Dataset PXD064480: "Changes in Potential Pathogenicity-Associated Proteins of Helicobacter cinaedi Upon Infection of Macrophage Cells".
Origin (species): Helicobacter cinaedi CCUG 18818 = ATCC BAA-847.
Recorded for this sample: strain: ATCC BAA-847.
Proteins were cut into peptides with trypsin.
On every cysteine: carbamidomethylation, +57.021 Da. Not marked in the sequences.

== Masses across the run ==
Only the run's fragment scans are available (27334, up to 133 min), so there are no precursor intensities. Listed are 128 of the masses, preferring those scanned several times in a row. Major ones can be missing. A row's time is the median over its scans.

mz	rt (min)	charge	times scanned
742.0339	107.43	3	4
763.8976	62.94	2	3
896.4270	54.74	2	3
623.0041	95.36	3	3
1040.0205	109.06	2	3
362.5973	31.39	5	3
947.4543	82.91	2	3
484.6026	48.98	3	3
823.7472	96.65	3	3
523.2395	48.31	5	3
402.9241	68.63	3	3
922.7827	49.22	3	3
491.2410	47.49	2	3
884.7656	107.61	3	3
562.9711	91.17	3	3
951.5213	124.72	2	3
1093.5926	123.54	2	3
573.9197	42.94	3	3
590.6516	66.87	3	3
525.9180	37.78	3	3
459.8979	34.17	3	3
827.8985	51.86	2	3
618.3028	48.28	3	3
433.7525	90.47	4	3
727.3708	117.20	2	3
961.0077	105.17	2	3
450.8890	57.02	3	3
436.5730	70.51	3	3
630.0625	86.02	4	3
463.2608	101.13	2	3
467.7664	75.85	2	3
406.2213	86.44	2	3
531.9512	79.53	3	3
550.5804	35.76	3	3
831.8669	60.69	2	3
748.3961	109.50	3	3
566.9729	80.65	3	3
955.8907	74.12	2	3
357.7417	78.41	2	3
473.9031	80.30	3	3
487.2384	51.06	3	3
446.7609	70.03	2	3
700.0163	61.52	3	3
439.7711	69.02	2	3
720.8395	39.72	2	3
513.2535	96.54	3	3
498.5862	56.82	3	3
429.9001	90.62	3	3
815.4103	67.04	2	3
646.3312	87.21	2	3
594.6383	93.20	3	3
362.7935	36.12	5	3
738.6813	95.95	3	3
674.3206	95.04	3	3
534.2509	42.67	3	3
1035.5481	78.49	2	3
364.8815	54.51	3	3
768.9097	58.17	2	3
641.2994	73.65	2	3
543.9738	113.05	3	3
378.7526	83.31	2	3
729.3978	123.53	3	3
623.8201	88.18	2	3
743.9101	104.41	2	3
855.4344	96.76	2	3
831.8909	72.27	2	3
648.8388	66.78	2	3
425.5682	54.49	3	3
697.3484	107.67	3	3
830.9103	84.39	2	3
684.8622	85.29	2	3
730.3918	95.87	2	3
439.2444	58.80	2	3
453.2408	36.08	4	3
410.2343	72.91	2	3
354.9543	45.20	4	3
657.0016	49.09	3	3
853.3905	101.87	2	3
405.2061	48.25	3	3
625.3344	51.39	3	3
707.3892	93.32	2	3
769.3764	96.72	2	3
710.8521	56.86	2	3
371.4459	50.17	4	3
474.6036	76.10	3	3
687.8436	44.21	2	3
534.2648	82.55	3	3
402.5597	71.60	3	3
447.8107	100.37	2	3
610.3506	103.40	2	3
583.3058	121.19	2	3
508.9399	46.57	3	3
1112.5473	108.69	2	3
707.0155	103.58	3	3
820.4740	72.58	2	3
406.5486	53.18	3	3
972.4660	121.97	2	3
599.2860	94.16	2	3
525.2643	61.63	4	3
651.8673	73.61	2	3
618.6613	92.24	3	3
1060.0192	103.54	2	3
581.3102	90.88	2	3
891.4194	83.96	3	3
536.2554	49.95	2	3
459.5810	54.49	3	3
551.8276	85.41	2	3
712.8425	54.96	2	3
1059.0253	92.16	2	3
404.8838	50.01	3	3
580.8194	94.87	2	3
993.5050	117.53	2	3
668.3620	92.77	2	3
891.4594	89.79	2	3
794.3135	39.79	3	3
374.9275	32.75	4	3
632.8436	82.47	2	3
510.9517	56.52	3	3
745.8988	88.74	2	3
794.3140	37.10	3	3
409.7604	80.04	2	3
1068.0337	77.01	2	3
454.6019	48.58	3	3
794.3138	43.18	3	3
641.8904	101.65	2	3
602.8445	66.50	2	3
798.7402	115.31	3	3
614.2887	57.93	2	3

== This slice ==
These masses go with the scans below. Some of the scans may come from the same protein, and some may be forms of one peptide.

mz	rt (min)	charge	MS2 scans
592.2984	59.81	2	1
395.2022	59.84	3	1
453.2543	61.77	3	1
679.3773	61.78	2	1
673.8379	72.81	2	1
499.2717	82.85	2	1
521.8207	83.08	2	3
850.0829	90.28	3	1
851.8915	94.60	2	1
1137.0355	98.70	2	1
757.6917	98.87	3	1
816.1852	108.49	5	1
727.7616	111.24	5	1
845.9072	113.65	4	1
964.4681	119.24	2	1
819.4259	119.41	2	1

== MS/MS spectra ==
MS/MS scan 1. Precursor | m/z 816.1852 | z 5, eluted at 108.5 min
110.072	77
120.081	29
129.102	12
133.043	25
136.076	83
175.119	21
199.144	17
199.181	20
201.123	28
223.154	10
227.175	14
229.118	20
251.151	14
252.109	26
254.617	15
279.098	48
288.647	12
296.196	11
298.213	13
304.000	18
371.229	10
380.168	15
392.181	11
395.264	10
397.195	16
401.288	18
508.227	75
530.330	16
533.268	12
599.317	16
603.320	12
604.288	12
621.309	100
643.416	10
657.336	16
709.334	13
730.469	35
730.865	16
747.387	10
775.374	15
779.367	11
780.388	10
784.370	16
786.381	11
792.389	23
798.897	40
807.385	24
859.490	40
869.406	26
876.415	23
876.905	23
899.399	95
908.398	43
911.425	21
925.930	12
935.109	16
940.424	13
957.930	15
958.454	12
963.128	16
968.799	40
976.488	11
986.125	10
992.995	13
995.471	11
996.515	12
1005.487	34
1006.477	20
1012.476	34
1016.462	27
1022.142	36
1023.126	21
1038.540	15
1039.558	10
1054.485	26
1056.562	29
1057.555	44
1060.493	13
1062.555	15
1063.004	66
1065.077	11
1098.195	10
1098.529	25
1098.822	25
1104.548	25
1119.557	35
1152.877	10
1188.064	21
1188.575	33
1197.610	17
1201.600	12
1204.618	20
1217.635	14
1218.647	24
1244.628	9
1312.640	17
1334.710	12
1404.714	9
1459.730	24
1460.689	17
Fragment matches: [(110.072, "immonium H"), (120.081, "immonium F"), (133.043, "immonium C(cam)"), (136.076, "immonium Y"), (175.119, "y_1"), (199.181, "internal-II-CO"), (201.123, "internal-SL"), (223.154, "internal-LH-CO"), (227.175, "internal-II"), (229.118, "internal-DL"), (251.151, "internal-LH"), (252.109, "b_2"), (254.617, "b_4++"), (279.098, "internal-YD"), (380.168, "b_3"), (392.181, "internal-IYD"), (401.288, "y_3"), (508.227, "b_4"), (530.330, "y_4"), (599.317, "y_10++"), (604.288, "b_5-NH3"), (621.309, "b_5"), (643.416, "y_5"), (784.370, "b_6"), (792.389, "y_20+++"), (798.897, "y_13++"), (859.490, "y_7"), (899.399, "b_7"), (911.425, "y_23+++"), (935.109, "y_24+++"), (968.799, "y_25+++"), (995.471, "b_8-NH3"), (1005.487, "y_17++"), (1012.476, "b_8"), (1022.142, "y_26+++"), (1054.485, "y_18-NH3++"), (1063.004, "y_18++"), (1098.195, "y_28+++"), (1098.529, "y_28+++ isotope"), (1119.557, "y_19++"), (1188.064, "y_20++"), (1188.575, "y_20++ isotope"), (1197.610, "y_10"), (1244.628, "y_21++"), (1312.640, "y_11"), (1459.730, "y_12")]
Proposed peptide: HNQQIYDLCTADELHIN(deam)GENIHFDNSHESLEIIR isolated at M+1
Assignment confidence: 90%
Protein: Threonine--tRNA ligase (thrS, A0AAI8QHB7)

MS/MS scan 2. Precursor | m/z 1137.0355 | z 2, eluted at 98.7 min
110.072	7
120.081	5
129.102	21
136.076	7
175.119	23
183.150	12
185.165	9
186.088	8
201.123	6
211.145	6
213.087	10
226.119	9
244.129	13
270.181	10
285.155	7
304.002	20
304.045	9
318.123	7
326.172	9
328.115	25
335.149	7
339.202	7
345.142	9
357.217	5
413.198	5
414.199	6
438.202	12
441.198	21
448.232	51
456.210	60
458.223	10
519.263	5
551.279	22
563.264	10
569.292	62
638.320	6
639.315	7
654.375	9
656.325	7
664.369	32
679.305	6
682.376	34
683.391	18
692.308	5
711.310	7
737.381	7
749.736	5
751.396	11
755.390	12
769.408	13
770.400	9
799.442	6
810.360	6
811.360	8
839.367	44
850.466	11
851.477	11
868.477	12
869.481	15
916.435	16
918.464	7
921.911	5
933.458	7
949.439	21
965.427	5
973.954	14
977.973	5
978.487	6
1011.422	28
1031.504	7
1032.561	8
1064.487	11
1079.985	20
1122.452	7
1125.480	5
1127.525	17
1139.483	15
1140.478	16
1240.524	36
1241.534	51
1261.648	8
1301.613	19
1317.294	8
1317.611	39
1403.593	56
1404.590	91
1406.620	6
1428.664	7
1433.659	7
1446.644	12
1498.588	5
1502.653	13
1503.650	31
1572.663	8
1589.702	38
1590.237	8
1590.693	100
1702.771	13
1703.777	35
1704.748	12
Fragment matches: [(120.081, "immonium F"), (136.076, "immonium Y"), (175.119, "y_1"), (183.150, "a_2"), (211.145, "b_2"), (318.123, "y_2-NH3"), (326.172, "b_3"), (328.115, "internal-PDD"), (335.149, "y_2"), (441.198, "b_4"), (448.232, "y_3"), (456.210, "internal-PDDK"), (551.279, "b_5-H2O"), (563.264, "y_4"), (569.292, "b_5"), (656.325, "internal-PDDKLS"), (664.369, "b_6-H2O"), (682.376, "b_6"), (692.308, "y_5"), (751.396, "b_7-H2O"), (769.408, "b_7"), (839.367, "y_6"), (850.466, "b_8-H2O"), (868.477, "b_8"), (869.481, "b_8 isotope"), (1011.422, "y_8"), (1122.452, "y_9-NH3"), (1127.525, "p-NH3++"), (1139.483, "y_9"), (1140.478, "y_9 isotope"), (1240.524, "y_10"), (1241.534, "y_10 isotope"), (1403.593, "y_11"), (1404.590, "y_11 isotope"), (1502.653, "y_12"), (1503.650, "y_12 isotope"), (1572.663, "y_13-NH3"), (1589.702, "y_13"), (1590.693, "y_13 isotope"), (1702.771, "y_14"), (1703.777, "y_14 isotope")]
Proposed peptide: IPDDKLSVYTQGDFEDLCR isolated at M+2
Assignment confidence: 98%
Protein: Threonine--tRNA ligase (thrS, A0AAI8QHB7)

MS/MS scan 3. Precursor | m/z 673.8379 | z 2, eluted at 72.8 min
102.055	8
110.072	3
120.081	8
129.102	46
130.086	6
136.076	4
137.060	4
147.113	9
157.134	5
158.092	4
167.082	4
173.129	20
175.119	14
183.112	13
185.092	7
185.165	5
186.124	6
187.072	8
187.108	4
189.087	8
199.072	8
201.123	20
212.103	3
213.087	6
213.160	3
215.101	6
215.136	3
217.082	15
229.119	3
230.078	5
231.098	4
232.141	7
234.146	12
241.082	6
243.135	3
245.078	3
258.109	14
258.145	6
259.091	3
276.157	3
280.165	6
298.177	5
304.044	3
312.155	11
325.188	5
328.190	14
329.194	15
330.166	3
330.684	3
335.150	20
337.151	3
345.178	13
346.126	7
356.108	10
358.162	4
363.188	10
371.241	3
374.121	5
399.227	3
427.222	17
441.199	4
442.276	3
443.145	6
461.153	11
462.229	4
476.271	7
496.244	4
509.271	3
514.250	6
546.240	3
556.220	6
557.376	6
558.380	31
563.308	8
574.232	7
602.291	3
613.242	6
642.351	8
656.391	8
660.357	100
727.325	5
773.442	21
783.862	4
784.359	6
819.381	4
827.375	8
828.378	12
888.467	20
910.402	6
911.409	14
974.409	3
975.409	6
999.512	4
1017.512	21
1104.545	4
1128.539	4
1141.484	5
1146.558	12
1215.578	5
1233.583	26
Fragment matches: [(102.055, "immonium E"), (129.102, "y_1-H2O"), (130.086, "y_1-NH3"), (147.113, "y_1"), (167.082, "internal-PS-H2O"), (173.129, "a_2"), (183.112, "b_2-H2O"), (185.092, "internal-PS"), (189.087, "internal-SE-CO"), (199.072, "internal-SE-H2O"), (201.123, "b_2"), (217.082, "internal-SE"), (229.119, "internal-DL"), (231.098, "internal-EE-CO"), (234.146, "y_2"), (241.082, "internal-EE-H2O"), (243.135, "internal-IE"), (245.078, "internal-ED"), (259.091, "internal-EE"), (280.165, "internal-LPS-H2O"), (298.177, "internal-LPS"), (312.155, "b_3-H2O"), (330.166, "b_3"), (330.684, "y_6++"), (345.178, "y_3-H2O"), (346.126, "internal-SEE"), (356.108, "internal-EED-H2O"), (358.162, "internal-EDL"), (363.188, "y_3"), (374.121, "internal-EED"), (427.222, "internal-PSIE"), (441.199, "b_4-H2O"), (461.153, "internal-SEED"), (476.271, "y_4"), (514.250, "internal-PSIES"), (546.240, "a_5"), (556.220, "b_5-H2O"), (563.308, "y_5"), (574.232, "b_5"), (642.351, "y_6-H2O"), (660.357, "y_6"), (773.442, "y_7"), (888.467, "y_8"), (1017.512, "y_9"), (1128.539, "y_10-H2O"), (1146.558, "y_10"), (1215.578, "y_11-H2O"), (1233.583, "y_11")]
Proposed peptide: ISEEDLPSIESK
Assignment confidence: 99%
Protein: Threonine--tRNA ligase (thrS, A0AAI8QHB7)

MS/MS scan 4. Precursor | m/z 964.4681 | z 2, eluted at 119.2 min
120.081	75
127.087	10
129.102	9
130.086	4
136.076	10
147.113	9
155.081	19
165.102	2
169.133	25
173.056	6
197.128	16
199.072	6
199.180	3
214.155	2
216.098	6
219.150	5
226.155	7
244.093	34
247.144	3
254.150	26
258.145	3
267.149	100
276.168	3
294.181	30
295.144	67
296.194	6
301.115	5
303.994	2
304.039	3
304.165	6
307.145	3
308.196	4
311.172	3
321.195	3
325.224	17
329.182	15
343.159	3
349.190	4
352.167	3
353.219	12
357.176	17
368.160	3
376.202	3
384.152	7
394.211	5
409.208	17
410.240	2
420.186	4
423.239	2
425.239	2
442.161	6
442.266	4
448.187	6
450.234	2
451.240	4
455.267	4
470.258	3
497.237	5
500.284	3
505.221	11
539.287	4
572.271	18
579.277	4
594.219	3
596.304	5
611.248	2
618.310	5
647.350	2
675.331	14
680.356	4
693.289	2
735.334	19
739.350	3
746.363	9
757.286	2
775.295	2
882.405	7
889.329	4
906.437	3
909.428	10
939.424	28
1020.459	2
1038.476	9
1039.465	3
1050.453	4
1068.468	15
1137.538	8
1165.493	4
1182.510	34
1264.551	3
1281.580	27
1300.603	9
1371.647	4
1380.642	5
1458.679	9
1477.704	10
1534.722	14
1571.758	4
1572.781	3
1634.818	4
Fragment matches: [(120.081, "immonium F"), (127.087, "internal-GP-CO"), (129.102, "y_1-H2O"), (130.086, "y_1-NH3"), (136.076, "immonium Y"), (147.113, "y_1"), (155.081, "internal-GP"), (169.133, "internal-PV-CO"), (197.128, "internal-PV"), (216.098, "internal-NE-CO"), (219.150, "internal-FV-CO"), (244.093, "internal-NE"), (247.144, "internal-FV"), (254.150, "internal-VGP"), (267.149, "a_2"), (276.168, "y_2-H2O"), (294.181, "y_2"), (295.144, "b_2"), (301.115, "internal-NEG"), (304.165, "internal-FVG"), (343.159, "internal-VNE"), (353.219, "internal-VGPV"), (368.160, "internal-GFY"), (376.202, "b_3-H2O"), (394.211, "b_3"), (409.208, "y_3"), (410.240, "internal-PVVN"), (442.161, "internal-YYD"), (572.271, "y_4"), (596.304, "internal-PVVNEG"), (647.350, "b_6"), (735.334, "y_5"), (739.350, "y_12++"), (882.405, "y_6"), (939.424, "y_7"), (1050.453, "y_8-H2O"), (1068.468, "y_8"), (1165.493, "y_9-NH3"), (1182.510, "y_9"), (1264.551, "y_10-NH3"), (1281.580, "y_10"), (1380.642, "y_11"), (1477.704, "y_12"), (1534.722, "y_13")]
Proposed peptide: FFVGPVVNEGFYYDFK
Assignment confidence: 99%
Protein: Threonine--tRNA ligase (thrS, A0AAI8QHB7)

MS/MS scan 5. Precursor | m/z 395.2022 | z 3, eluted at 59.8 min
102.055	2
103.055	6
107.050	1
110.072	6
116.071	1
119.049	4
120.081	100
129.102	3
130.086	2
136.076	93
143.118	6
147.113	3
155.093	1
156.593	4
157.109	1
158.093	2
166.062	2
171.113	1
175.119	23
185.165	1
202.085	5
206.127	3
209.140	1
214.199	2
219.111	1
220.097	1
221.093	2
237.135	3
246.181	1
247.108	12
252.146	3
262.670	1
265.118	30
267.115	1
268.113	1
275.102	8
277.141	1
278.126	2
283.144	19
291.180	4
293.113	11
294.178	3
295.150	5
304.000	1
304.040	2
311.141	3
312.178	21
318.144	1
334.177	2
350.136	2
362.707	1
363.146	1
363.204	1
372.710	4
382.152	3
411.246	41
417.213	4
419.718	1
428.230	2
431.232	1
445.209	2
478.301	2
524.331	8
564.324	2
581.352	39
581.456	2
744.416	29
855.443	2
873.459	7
Fragment matches: [(102.055, "immonium E"), (110.072, "immonium H"), (120.081, "immonium F"), (136.076, "immonium Y"), (143.118, "internal-GI-CO"), (156.593, "y_2++"), (157.109, "y_1-H2O"), (158.093, "y_1-NH3"), (171.113, "internal-GI"), (175.119, "y_1"), (206.127, "y_3++"), (209.140, "internal-VH-CO"), (221.093, "internal-YG"), (237.135, "internal-VH"), (262.670, "y_4++"), (265.118, "internal-YE-CO"), (275.102, "internal-YE-H2O"), (283.144, "a_2"), (291.180, "y_5++"), (293.113, "internal-YE"), (295.150, "y_2-NH3"), (311.141, "b_2"), (312.178, "y_2"), (334.177, "internal-YGI"), (350.136, "internal-EYG"), (372.710, "y_6++"), (411.246, "y_3"), (428.230, "y_7-H2O++"), (524.331, "y_4"), (564.324, "y_5-NH3"), (581.352, "y_5"), (744.416, "y_6"), (855.443, "y_7-H2O"), (873.459, "y_7")]
Proposed peptide: FYEYGIVHR
Assignment confidence: 99%
Protein: Threonine--tRNA ligase (thrS, A0AAI8QHB7)

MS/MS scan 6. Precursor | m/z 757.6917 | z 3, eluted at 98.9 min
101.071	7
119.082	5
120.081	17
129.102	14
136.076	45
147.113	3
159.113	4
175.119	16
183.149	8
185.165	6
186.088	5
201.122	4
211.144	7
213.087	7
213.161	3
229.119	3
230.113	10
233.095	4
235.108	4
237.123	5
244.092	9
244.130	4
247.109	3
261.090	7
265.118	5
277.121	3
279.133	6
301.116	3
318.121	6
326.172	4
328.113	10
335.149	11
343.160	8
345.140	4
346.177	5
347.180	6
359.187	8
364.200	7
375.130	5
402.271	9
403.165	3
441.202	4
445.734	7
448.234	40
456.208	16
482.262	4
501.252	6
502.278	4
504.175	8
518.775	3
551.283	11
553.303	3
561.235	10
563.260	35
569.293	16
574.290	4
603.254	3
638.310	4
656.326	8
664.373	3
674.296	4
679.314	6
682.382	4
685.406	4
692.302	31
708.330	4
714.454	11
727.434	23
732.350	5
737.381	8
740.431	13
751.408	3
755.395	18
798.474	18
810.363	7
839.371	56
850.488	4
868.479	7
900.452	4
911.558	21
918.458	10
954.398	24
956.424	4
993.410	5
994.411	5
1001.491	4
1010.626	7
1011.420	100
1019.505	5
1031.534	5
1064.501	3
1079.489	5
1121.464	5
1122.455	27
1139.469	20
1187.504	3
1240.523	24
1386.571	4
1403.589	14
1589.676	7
Fragment matches: [(101.071, "immonium Q"), (120.081, "immonium F"), (136.076, "immonium Y"), (175.119, "y_1"), (183.149, "a_2"), (186.088, "internal-QG"), (201.122, "internal-LS"), (211.144, "b_2"), (213.087, "internal-PD"), (229.119, "internal-DL"), (230.113, "internal-TQ"), (237.123, "internal-YT-CO"), (244.130, "internal-DK"), (247.109, "internal-YT-H2O"), (265.118, "internal-YT"), (301.116, "internal-QGD"), (318.121, "y_2-NH3"), (326.172, "b_3"), (328.113, "internal-PDD"), (335.149, "y_2"), (441.202, "b_4"), (448.234, "y_3"), (456.208, "internal-PDDK"), (551.283, "b_5-H2O"), (561.235, "y_9-H2O++"), (563.260, "y_4"), (569.293, "b_5"), (656.326, "internal-PDDKLS"), (664.373, "b_6-H2O"), (674.296, "y_5-H2O"), (682.382, "b_6"), (692.302, "y_5"), (708.330, "b_13-NH3++"), (839.371, "y_6"), (868.479, "b_8"), (954.398, "y_7"), (993.410, "y_8-H2O"), (994.411, "y_8-H2O isotope"), (1011.420, "y_8"), (1031.534, "b_9"), (1079.489, "y_18++"), (1121.464, "y_9-H2O"), (1122.455, "y_9-NH3"), (1139.469, "y_9"), (1240.523, "y_10"), (1386.571, "y_11-NH3"), (1403.589, "y_11"), (1589.676, "y_13")]
Proposed peptide: IPDDKLSVYTQGDFEDLCR
Assignment confidence: 99%
Protein: Threonine--tRNA ligase (thrS, A0AAI8QHB7)

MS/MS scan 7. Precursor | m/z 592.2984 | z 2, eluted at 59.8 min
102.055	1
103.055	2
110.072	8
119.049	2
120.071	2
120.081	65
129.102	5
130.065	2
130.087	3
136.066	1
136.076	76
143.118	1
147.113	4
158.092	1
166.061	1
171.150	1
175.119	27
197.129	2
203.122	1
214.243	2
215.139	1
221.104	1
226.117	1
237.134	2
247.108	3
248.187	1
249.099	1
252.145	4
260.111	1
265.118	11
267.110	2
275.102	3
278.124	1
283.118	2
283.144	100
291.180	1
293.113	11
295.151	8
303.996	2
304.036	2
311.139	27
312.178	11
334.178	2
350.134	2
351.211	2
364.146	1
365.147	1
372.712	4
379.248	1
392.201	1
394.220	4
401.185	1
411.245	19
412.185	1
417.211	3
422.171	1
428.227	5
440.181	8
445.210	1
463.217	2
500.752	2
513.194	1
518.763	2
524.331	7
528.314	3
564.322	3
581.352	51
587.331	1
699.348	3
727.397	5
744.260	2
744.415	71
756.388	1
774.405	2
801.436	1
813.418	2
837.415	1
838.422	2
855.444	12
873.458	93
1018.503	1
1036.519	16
The same neutral mass as scan 5, in a different charge state and at about the same time. Recurring here: scan 5's y_2, y_3, y_4, y_5, y_5++, y_6, y_6++ and y_7.
Fragment matches: [(102.055, "immonium E"), (110.072, "immonium H"), (120.081, "immonium F"), (136.076, "immonium Y"), (158.092, "y_1-NH3"), (175.119, "y_1"), (237.134, "internal-VH"), (265.118, "internal-YE-CO"), (275.102, "internal-YE-H2O"), (283.144, "a_2"), (291.180, "y_5++"), (293.113, "internal-YE"), (295.151, "y_2-NH3"), (311.139, "b_2"), (312.178, "y_2"), (334.178, "internal-YGI"), (350.134, "internal-EYG"), (372.712, "y_6++"), (394.220, "y_3-NH3"), (411.245, "y_3"), (412.185, "a_3"), (422.171, "b_3-H2O"), (428.227, "y_7-H2O++"), (440.181, "b_3"), (463.217, "internal-EYGI"), (513.194, "internal-YEYG"), (518.763, "y_8++"), (524.331, "y_4"), (564.322, "y_5-NH3"), (581.352, "y_5"), (744.415, "y_6"), (855.444, "y_7-H2O"), (873.458, "y_7"), (1018.503, "y_8-H2O"), (1036.519, "y_8")]
Proposed peptide: FYEYGIVHR
Assignment confidence: 99%
Protein: Threonine--tRNA ligase (thrS, A0AAI8QHB7)

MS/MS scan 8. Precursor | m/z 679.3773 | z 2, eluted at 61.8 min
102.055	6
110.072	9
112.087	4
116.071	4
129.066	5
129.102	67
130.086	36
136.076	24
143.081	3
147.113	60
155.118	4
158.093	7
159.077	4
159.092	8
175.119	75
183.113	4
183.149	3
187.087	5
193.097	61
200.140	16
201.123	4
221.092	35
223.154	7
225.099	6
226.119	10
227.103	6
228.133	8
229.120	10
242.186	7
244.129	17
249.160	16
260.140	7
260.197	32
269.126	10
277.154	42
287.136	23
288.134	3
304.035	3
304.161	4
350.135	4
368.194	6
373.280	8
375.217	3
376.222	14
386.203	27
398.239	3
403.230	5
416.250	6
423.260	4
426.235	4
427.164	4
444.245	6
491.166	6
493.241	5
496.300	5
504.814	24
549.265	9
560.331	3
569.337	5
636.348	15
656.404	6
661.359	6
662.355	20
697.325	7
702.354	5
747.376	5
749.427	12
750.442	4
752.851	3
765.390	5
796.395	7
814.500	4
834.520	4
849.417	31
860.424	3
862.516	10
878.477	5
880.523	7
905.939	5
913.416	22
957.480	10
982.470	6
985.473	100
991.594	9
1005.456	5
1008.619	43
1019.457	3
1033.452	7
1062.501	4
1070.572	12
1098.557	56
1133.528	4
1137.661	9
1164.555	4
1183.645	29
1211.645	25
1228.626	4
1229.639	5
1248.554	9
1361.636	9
Fragment matches: [(102.055, "immonium E"), (112.087, "immonium R-NH3"), (129.102, "y_1-H2O"), (130.086, "y_1-NH3"), (136.076, "immonium Y"), (147.113, "y_1"), (193.097, "a_2"), (221.092, "b_2"), (227.103, "internal-EP"), (242.186, "y_2-H2O"), (260.197, "y_2"), (350.135, "b_3"), (373.280, "y_3"), (398.239, "y_7-NH3++"), (493.241, "b_9++"), (496.300, "y_9-NH3++"), (504.814, "y_9++"), (560.331, "y_10-H2O++"), (569.337, "y_10++"), (636.348, "internal-PVRGPE"), (656.404, "y_6"), (702.354, "b_6"), (957.480, "a_9"), (985.473, "b_9"), (991.594, "y_9-NH3"), (1008.619, "y_9"), (1098.557, "b_10"), (1137.661, "y_10"), (1183.645, "a_11"), (1211.645, "b_11")]
Proposed peptide: GYEPVRGPEILK
Assignment confidence: 99%
Protein: Threonine--tRNA ligase (thrS, A0AAI8QHB7)

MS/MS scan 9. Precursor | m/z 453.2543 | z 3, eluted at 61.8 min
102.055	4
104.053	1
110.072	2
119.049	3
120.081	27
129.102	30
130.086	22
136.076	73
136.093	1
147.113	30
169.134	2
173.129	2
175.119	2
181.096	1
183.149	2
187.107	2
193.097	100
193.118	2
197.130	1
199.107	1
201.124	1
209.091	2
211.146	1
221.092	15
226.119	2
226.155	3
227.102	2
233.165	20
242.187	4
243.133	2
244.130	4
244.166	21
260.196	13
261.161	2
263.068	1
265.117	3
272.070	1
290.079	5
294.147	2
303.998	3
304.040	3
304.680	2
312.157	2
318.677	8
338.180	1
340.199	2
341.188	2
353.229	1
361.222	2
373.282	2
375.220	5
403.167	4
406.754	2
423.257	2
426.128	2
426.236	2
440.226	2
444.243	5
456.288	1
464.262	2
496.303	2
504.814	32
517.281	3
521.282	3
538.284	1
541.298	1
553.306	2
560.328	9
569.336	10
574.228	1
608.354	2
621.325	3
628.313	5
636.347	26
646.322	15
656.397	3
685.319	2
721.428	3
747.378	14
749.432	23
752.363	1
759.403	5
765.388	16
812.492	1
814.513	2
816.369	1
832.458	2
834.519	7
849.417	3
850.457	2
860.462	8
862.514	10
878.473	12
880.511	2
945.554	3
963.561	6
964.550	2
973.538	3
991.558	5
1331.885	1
Same neutral mass as scan 8, at another charge and at about the same time. The peaks in common include that scan's b_2, y_1, y_2, y_3, y_6, y_9++ and y_10++.
Fragment matches: [(102.055, "immonium E"), (129.102, "y_1-H2O"), (130.086, "y_1-NH3"), (136.076, "immonium Y"), (147.113, "y_1"), (169.134, "internal-PV-CO"), (193.097, "a_2"), (197.130, "internal-PV"), (199.107, "internal-EP-CO"), (209.091, "internal-EP-H2O"), (221.092, "b_2"), (227.102, "internal-EP"), (242.187, "y_2-H2O"), (243.133, "internal-EI"), (260.196, "y_2"), (353.229, "internal-PVR"), (373.282, "y_3"), (406.754, "y_7++"), (440.226, "internal-RGPE"), (456.288, "y_8++"), (496.303, "y_9-NH3++"), (504.814, "y_9++"), (560.328, "y_10-H2O++"), (569.336, "y_10++"), (636.347, "internal-PVRGPE"), (656.397, "y_6"), (812.492, "y_7")]
Proposed peptide: GYEPVRGPEILK
Assignment confidence: 99%
Protein: Threonine--tRNA ligase (thrS, A0AAI8QHB7)

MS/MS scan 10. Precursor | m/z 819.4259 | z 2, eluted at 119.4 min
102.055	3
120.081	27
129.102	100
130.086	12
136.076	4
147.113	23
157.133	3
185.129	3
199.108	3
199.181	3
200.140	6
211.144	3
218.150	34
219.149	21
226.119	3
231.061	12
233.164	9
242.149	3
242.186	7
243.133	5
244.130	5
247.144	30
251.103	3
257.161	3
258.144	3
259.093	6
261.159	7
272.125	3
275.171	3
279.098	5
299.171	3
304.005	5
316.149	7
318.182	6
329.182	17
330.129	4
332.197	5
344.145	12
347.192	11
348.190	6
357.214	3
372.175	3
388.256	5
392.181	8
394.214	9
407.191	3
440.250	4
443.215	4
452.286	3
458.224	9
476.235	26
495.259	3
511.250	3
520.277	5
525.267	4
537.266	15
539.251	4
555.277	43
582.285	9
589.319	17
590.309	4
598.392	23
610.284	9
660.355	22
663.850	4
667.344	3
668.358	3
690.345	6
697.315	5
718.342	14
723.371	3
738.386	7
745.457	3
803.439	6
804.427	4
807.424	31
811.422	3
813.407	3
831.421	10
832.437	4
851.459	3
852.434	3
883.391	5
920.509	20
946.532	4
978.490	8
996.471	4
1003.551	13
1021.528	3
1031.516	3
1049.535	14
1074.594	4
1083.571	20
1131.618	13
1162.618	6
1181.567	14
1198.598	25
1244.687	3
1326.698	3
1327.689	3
Fragment matches: [(102.055, "immonium E"), (120.081, "immonium F"), (129.102, "y_1-H2O"), (130.086, "y_1-NH3"), (136.076, "immonium Y"), (147.113, "y_1"), (157.133, "internal-AI-CO"), (185.129, "internal-AI"), (200.140, "y_2-H2O"), (218.150, "y_2"), (233.164, "internal-LF-CO"), (242.186, "internal-LK"), (243.133, "internal-IE"), (244.130, "internal-KD"), (251.103, "internal-DY-CO"), (259.093, "internal-EE"), (261.159, "internal-LF"), (279.098, "internal-DY"), (329.182, "y_3-H2O"), (330.129, "internal-EEA"), (332.197, "internal-LFA"), (347.192, "y_3"), (357.214, "internal-LKD"), (372.175, "internal-IEE"), (392.181, "internal-DYL"), (407.191, "internal-KDY"), (440.250, "b_4"), (443.215, "internal-AIEE"), (458.224, "y_4-H2O"), (476.235, "y_4"), (495.259, "internal-YLFA"), (520.277, "internal-LKDY"), (525.267, "b_9++"), (537.266, "b_5-H2O"), (539.251, "internal-DYLF"), (555.277, "b_5"), (589.319, "y_5"), (660.355, "y_6"), (663.850, "y_11++"), (690.345, "a_6"), (718.342, "b_6"), (807.424, "y_7"), (813.407, "b_7-H2O"), (831.421, "b_7"), (920.509, "y_8"), (978.490, "b_8"), (1021.528, "a_9"), (1031.516, "b_9-H2O"), (1049.535, "b_9"), (1083.571, "y_9"), (1162.618, "b_10"), (1181.567, "y_10-NH3"), (1198.598, "y_10"), (1326.698, "y_11")]
Proposed peptide: (pyro)-QSLKDYLFAIEEAK
Assignment confidence: 99%
Protein: Threonine--tRNA ligase (thrS, A0AAI8QHB7)

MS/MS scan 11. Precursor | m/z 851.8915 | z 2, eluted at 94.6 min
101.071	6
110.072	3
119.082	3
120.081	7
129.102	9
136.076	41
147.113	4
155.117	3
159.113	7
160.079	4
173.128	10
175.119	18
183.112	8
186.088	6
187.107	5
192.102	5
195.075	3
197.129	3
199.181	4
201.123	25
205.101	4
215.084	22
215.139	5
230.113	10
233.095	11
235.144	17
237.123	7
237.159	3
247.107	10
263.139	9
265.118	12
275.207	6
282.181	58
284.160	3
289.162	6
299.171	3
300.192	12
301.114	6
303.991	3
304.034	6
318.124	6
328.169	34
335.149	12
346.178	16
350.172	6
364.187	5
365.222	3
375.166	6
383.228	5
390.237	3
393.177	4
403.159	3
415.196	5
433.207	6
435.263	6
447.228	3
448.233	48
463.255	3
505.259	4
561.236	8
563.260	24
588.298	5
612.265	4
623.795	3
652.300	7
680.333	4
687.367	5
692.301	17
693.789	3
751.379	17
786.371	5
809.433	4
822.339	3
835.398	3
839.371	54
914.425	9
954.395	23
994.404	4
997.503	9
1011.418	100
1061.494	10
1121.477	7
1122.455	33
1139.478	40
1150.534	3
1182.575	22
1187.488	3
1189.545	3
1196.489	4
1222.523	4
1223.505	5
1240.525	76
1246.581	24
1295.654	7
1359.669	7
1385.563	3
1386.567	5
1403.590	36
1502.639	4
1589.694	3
Compared with scan 6, this peptide measures about 568.28 Da lighter. The peaks in common include scan 6's y_5, y_6, y_7, y_8, y_9, y_10, y_11 and y_13. Moved by the same mass: scan 6's b_8 to 300.192 (b_3 here), b_9 to 463.255 (b_4 here).
Fragment matches: [(101.071, "immonium Q"), (120.081, "immonium F"), (136.076, "immonium Y"), (159.113, "internal-SV-CO"), (173.128, "a_2"), (175.119, "y_1"), (183.112, "b_2-H2O"), (186.088, "internal-QG"), (187.107, "internal-SV"), (201.123, "b_2"), (230.113, "internal-TQ"), (235.144, "internal-VY-CO"), (237.123, "internal-YT-CO"), (247.107, "internal-YT-H2O"), (263.139, "internal-VY"), (265.118, "internal-YT"), (282.181, "b_3-H2O"), (300.192, "b_3"), (301.114, "internal-QGD"), (318.124, "y_2-NH3"), (335.149, "y_2"), (346.178, "internal-VYT-H2O"), (350.172, "internal-SVY"), (364.187, "internal-VYT"), (375.166, "internal-YTQ-H2O"), (393.177, "internal-YTQ"), (435.263, "a_4"), (448.233, "y_3"), (463.255, "b_4"), (561.236, "y_9-H2O++"), (563.260, "y_4"), (692.301, "y_5"), (693.789, "y_11-NH3++"), (822.339, "y_6-NH3"), (839.371, "y_6"), (954.395, "y_7"), (1011.418, "y_8"), (1121.477, "y_9-H2O"), (1122.455, "y_9-NH3"), (1139.478, "y_9"), (1222.523, "y_10-H2O"), (1223.505, "y_10-NH3"), (1240.525, "y_10"), (1386.567, "y_11-NH3"), (1403.590, "y_11"), (1589.694, "y_13")]
Proposed peptide: LSVYTQGDFEDLCR
Assignment confidence: 99%
Protein: Threonine--tRNA ligase (thrS, A0AAI8QHB7)

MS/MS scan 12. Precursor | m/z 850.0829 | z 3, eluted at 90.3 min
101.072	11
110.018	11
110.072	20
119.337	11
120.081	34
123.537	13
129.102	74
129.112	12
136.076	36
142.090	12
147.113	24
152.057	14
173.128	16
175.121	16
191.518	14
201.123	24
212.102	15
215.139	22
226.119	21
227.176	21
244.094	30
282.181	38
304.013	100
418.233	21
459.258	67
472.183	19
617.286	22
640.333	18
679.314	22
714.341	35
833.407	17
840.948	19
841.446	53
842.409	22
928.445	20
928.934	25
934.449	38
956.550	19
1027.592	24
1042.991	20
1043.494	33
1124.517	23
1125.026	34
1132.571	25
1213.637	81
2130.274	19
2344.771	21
Fragment matches: [(101.072, "immonium Q"), (110.072, "immonium H"), (120.081, "immonium F"), (129.102, "y_1-H2O"), (129.112, "immonium R"), (136.076, "immonium Y"), (147.113, "y_1"), (173.128, "a_2"), (201.123, "b_2"), (282.181, "b_3-H2O"), (459.258, "y_4"), (833.407, "y_14-H2O++"), (842.409, "y_14++"), (928.445, "y_16++"), (1042.991, "y_18++"), (1043.494, "y_18++ isotope"), (1124.517, "y_19++"), (1125.026, "y_19++ isotope")]
Proposed peptide: LSVYTQGDFEDLCRGPHLPNTK isolated at M+1
Assignment confidence: 90%
Protein: Threonine--tRNA ligase (thrS, A0AAI8QHB7)

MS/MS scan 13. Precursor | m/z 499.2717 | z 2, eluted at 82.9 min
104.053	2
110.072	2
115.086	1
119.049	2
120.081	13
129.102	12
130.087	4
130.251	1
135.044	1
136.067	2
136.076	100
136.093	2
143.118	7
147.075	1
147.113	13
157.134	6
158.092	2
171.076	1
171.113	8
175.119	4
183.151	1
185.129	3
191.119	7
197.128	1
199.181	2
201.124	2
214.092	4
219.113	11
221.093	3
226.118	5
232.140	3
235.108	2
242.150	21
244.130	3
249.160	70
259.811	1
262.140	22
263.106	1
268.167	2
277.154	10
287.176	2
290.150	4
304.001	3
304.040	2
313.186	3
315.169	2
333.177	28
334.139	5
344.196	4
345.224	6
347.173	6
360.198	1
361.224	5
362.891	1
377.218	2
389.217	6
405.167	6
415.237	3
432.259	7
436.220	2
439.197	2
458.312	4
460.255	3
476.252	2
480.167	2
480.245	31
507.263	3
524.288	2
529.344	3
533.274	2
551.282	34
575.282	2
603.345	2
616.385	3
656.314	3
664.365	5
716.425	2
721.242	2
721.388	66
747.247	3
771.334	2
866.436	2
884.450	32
Fragment matches: [(120.081, "immonium F"), (129.102, "y_1-H2O"), (130.087, "y_1-NH3"), (136.076, "immonium Y"), (143.118, "internal-GI-CO"), (147.113, "y_1"), (157.134, "internal-IA-CO"), (171.113, "internal-GI"), (185.129, "internal-IA"), (191.119, "internal-AF-CO"), (219.113, "internal-AF"), (221.093, "internal-YG"), (242.150, "internal-GIA"), (244.130, "y_2-H2O"), (249.160, "a_2"), (262.140, "y_2"), (277.154, "b_2"), (290.150, "internal-AFA"), (315.169, "y_3-H2O"), (333.177, "y_3"), (334.139, "internal-FAD"), (389.217, "internal-GIAF"), (480.245, "y_4"), (533.274, "y_5-H2O"), (551.282, "y_5"), (664.365, "y_6"), (721.388, "y_7"), (866.436, "y_8-H2O"), (884.450, "y_8")]
Proposed peptide: IYGIAFADK
Assignment confidence: 99%
Protein: Threonine--tRNA ligase (thrS, A0AAI8QHB7)

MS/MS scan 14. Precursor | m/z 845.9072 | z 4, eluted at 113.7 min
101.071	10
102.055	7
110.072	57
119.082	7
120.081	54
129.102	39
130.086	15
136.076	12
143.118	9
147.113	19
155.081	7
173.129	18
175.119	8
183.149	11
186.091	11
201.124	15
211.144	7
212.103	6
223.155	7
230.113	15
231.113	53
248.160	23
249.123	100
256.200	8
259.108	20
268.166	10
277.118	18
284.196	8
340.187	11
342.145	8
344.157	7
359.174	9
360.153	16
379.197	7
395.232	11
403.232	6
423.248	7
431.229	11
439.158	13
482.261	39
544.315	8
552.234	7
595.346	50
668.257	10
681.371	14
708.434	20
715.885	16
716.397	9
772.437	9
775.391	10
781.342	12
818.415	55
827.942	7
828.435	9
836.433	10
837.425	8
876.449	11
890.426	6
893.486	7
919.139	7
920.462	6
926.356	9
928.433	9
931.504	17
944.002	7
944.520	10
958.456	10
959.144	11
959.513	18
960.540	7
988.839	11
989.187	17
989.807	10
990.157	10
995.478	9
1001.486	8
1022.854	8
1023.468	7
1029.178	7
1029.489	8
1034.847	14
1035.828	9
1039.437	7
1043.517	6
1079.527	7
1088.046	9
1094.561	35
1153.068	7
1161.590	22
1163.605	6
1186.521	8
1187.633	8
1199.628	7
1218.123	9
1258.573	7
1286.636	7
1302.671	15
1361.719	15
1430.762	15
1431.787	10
Fragment matches: [(101.071, "immonium Q"), (102.055, "a_1"), (110.072, "immonium H"), (120.081, "immonium F"), (129.102, "y_1-H2O"), (130.086, "y_1-NH3"), (147.113, "y_1"), (173.129, "internal-IS-CO"), (201.124, "internal-IS"), (212.103, "internal-TQ-H2O"), (230.113, "internal-TQ"), (248.160, "y_2"), (249.123, "a_2"), (259.108, "b_2-H2O"), (277.118, "b_2"), (344.157, "internal-QTN"), (360.153, "b_3-H2O"), (395.232, "y_3"), (423.248, "y_7++"), (439.158, "internal-DDAH"), (482.261, "y_4"), (595.346, "y_5"), (708.434, "y_6"), (715.885, "y_12++"), (772.437, "y_13++"), (827.942, "y_14-NH3++"), (893.486, "y_15++"), (926.356, "b_8-H2O"), (944.002, "y_16++"), (958.456, "y_24+++"), (995.478, "b_25+++"), (1034.847, "y_26+++"), (1039.437, "b_9-H2O"), (1079.527, "y_18-NH3++"), (1088.046, "y_18++"), (1153.068, "y_19-NH3++"), (1161.590, "y_19++"), (1186.521, "b_10-H2O"), (1187.633, "y_10"), (1218.123, "y_20++"), (1258.573, "b_21-H2O++"), (1302.671, "y_11"), (1430.762, "y_12")]
Proposed peptide: EFTQDDAHIFCQTNQIKDEVNHIISFTK isolated at M+2
Assignment confidence: 99%
Protein: Threonine--tRNA ligase (thrS, A0AAI8QHB7)

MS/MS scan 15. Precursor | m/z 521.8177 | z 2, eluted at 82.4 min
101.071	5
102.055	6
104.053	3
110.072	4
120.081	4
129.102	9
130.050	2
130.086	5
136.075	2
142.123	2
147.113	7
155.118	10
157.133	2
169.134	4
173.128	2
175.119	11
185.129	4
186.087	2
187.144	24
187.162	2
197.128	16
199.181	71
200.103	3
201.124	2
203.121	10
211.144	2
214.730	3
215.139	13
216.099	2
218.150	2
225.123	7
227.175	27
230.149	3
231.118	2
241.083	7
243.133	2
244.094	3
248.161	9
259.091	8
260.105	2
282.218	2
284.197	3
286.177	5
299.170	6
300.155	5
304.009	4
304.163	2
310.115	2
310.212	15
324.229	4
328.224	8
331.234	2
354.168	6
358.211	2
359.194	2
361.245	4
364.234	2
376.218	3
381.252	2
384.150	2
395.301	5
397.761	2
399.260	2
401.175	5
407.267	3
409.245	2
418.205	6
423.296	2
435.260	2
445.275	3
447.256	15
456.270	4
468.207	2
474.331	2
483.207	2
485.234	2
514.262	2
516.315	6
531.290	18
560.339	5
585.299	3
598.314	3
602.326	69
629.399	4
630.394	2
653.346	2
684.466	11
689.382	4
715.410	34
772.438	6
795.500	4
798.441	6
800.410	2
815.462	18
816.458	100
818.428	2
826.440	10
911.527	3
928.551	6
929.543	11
Fragment matches: [(102.055, "immonium E"), (157.133, "internal-IA-CO"), (175.119, "y_1"), (185.129, "internal-IA"), (187.144, "internal-LT-CO"), (197.128, "internal-LT-H2O"), (199.181, "a_2"), (215.139, "internal-LT"), (216.099, "internal-NE-CO"), (227.175, "b_2"), (244.094, "internal-NE"), (286.177, "internal-TIA"), (299.170, "internal-ALN"), (304.163, "y_2"), (310.212, "b_3-H2O"), (328.224, "b_3"), (358.211, "y_6++"), (399.260, "internal-LTIA"), (401.175, "y_3-NH3"), (418.205, "y_3"), (423.296, "b_4-H2O"), (456.270, "y_8-H2O++"), (514.262, "y_4-NH3"), (531.290, "y_4"), (585.299, "y_5-NH3"), (602.326, "y_5"), (715.410, "y_6"), (798.441, "y_7-H2O"), (816.458, "y_7"), (911.527, "y_8-H2O"), (929.543, "y_8")]
Proposed peptide: LLTIALNER
Assignment confidence: 99%
Protein: Threonine--tRNA ligase (thrS, A0AAI8QHB7)

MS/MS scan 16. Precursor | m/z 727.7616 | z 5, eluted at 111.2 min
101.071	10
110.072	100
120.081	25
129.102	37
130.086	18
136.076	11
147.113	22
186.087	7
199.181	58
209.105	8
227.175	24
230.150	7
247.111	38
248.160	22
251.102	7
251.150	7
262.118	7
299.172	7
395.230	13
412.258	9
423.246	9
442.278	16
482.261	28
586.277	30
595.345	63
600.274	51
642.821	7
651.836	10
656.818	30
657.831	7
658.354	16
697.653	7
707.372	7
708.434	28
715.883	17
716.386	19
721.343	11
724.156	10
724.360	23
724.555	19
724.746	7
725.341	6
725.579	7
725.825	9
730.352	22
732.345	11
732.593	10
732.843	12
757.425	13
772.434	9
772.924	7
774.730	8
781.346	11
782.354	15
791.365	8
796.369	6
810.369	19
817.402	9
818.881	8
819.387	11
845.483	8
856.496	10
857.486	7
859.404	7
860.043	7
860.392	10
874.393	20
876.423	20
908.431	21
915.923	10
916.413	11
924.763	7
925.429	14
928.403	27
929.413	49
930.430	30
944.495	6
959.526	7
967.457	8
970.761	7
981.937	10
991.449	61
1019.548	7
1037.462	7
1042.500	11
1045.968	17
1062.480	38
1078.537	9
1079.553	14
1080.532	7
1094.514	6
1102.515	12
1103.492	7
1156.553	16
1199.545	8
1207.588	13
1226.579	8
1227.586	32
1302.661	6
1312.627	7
Fragment matches: [(101.071, "immonium Q"), (110.072, "immonium H"), (120.081, "b_2-NH3++"), (129.102, "y_1-H2O"), (130.086, "y_1-NH3"), (147.113, "y_1"), (199.181, "internal-II-CO"), (209.105, "internal-AH"), (227.175, "internal-II"), (230.150, "y_2-H2O"), (248.160, "y_2"), (251.150, "internal-HI"), (395.230, "y_3"), (423.246, "y_7++"), (482.261, "y_4"), (595.345, "y_5"), (600.274, "b_10++"), (642.821, "y_11-H2O++"), (651.836, "y_11++"), (656.818, "b_11++"), (697.653, "b_17+++"), (707.372, "y_12-NH3++"), (708.434, "y_6"), (715.883, "y_12++"), (716.386, "y_12++ isotope"), (721.343, "b_12-H2O++"), (724.156, "p-NH3^5"), (724.360, "p-NH3^5 isotope"), (724.555, "p-NH3^5 2nd isotope"), (730.352, "b_12++"), (772.434, "y_13++"), (774.730, "y_19+++"), (810.369, "b_13++"), (845.483, "y_7"), (859.404, "b_21+++"), (874.393, "b_14++"), (876.423, "b_7"), (915.923, "b_15-H2O++"), (916.413, "b_15-NH3++"), (930.430, "b_23+++"), (959.526, "y_8"), (981.937, "b_16++"), (991.449, "b_8"), (1037.462, "b_17-NH3++"), (1045.968, "b_17++"), (1062.480, "b_9"), (1079.553, "y_18-NH3++"), (1080.532, "b_27+++"), (1102.515, "b_18++"), (1199.545, "b_10"), (1302.661, "y_11"), (1312.627, "b_11")]
Proposed peptide: VREFTQDDAHIFCQTNQIKDEVNHIISFTK isolated at M+1
Assignment confidence: 99%
Protein: Threonine--tRNA ligase (thrS, A0AAI8QHB7)

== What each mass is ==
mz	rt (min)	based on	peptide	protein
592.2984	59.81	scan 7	FYEYGIVHR	thrS
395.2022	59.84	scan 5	FYEYGIVHR	thrS
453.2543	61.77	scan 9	GYEPVRGPEILK	thrS
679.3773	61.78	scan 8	GYEPVRGPEILK	thrS
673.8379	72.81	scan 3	ISEEDLPSIESK	thrS
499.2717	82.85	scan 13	IYGIAFADK	thrS
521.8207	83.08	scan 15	LLTIALNER	thrS
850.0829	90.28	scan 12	LSVYTQGDFEDLCRGPHLPNTK isolated at M+1	thrS
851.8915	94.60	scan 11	LSVYTQGDFEDLCR	thrS
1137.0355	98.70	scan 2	IPDDKLSVYTQGDFEDLCR isolated at M+2	thrS
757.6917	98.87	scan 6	IPDDKLSVYTQGDFEDLCR	thrS
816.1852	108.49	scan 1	HNQQIYDLCTADELHIN(deam)GENIHFDNSHESLEIIR isolated at M+1	thrS
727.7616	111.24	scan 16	VREFTQDDAHIFCQTNQIKDEVNHIISFTK isolated at M+1	thrS
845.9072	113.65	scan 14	EFTQDDAHIFCQTNQIKDEVNHIISFTK isolated at M+2	thrS
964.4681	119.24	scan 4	FFVGPVVNEGFYYDFK	thrS
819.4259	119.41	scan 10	(pyro)-QSLKDYLFAIEEAK	thrS

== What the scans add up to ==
- Scans 1, 2, 3, 4, 5, 6, 7, 8, 9, 10, 11, 12, 13, 14, 15 and 16: 13 peptides of Threonine--tRNA ligase (thrS, A0AAI8QHB7). These scans cover residues 9-42, 62-77, 82-93, 131-157, 184-206, 247-267, 322-330 and 343-372 of its 603 residues.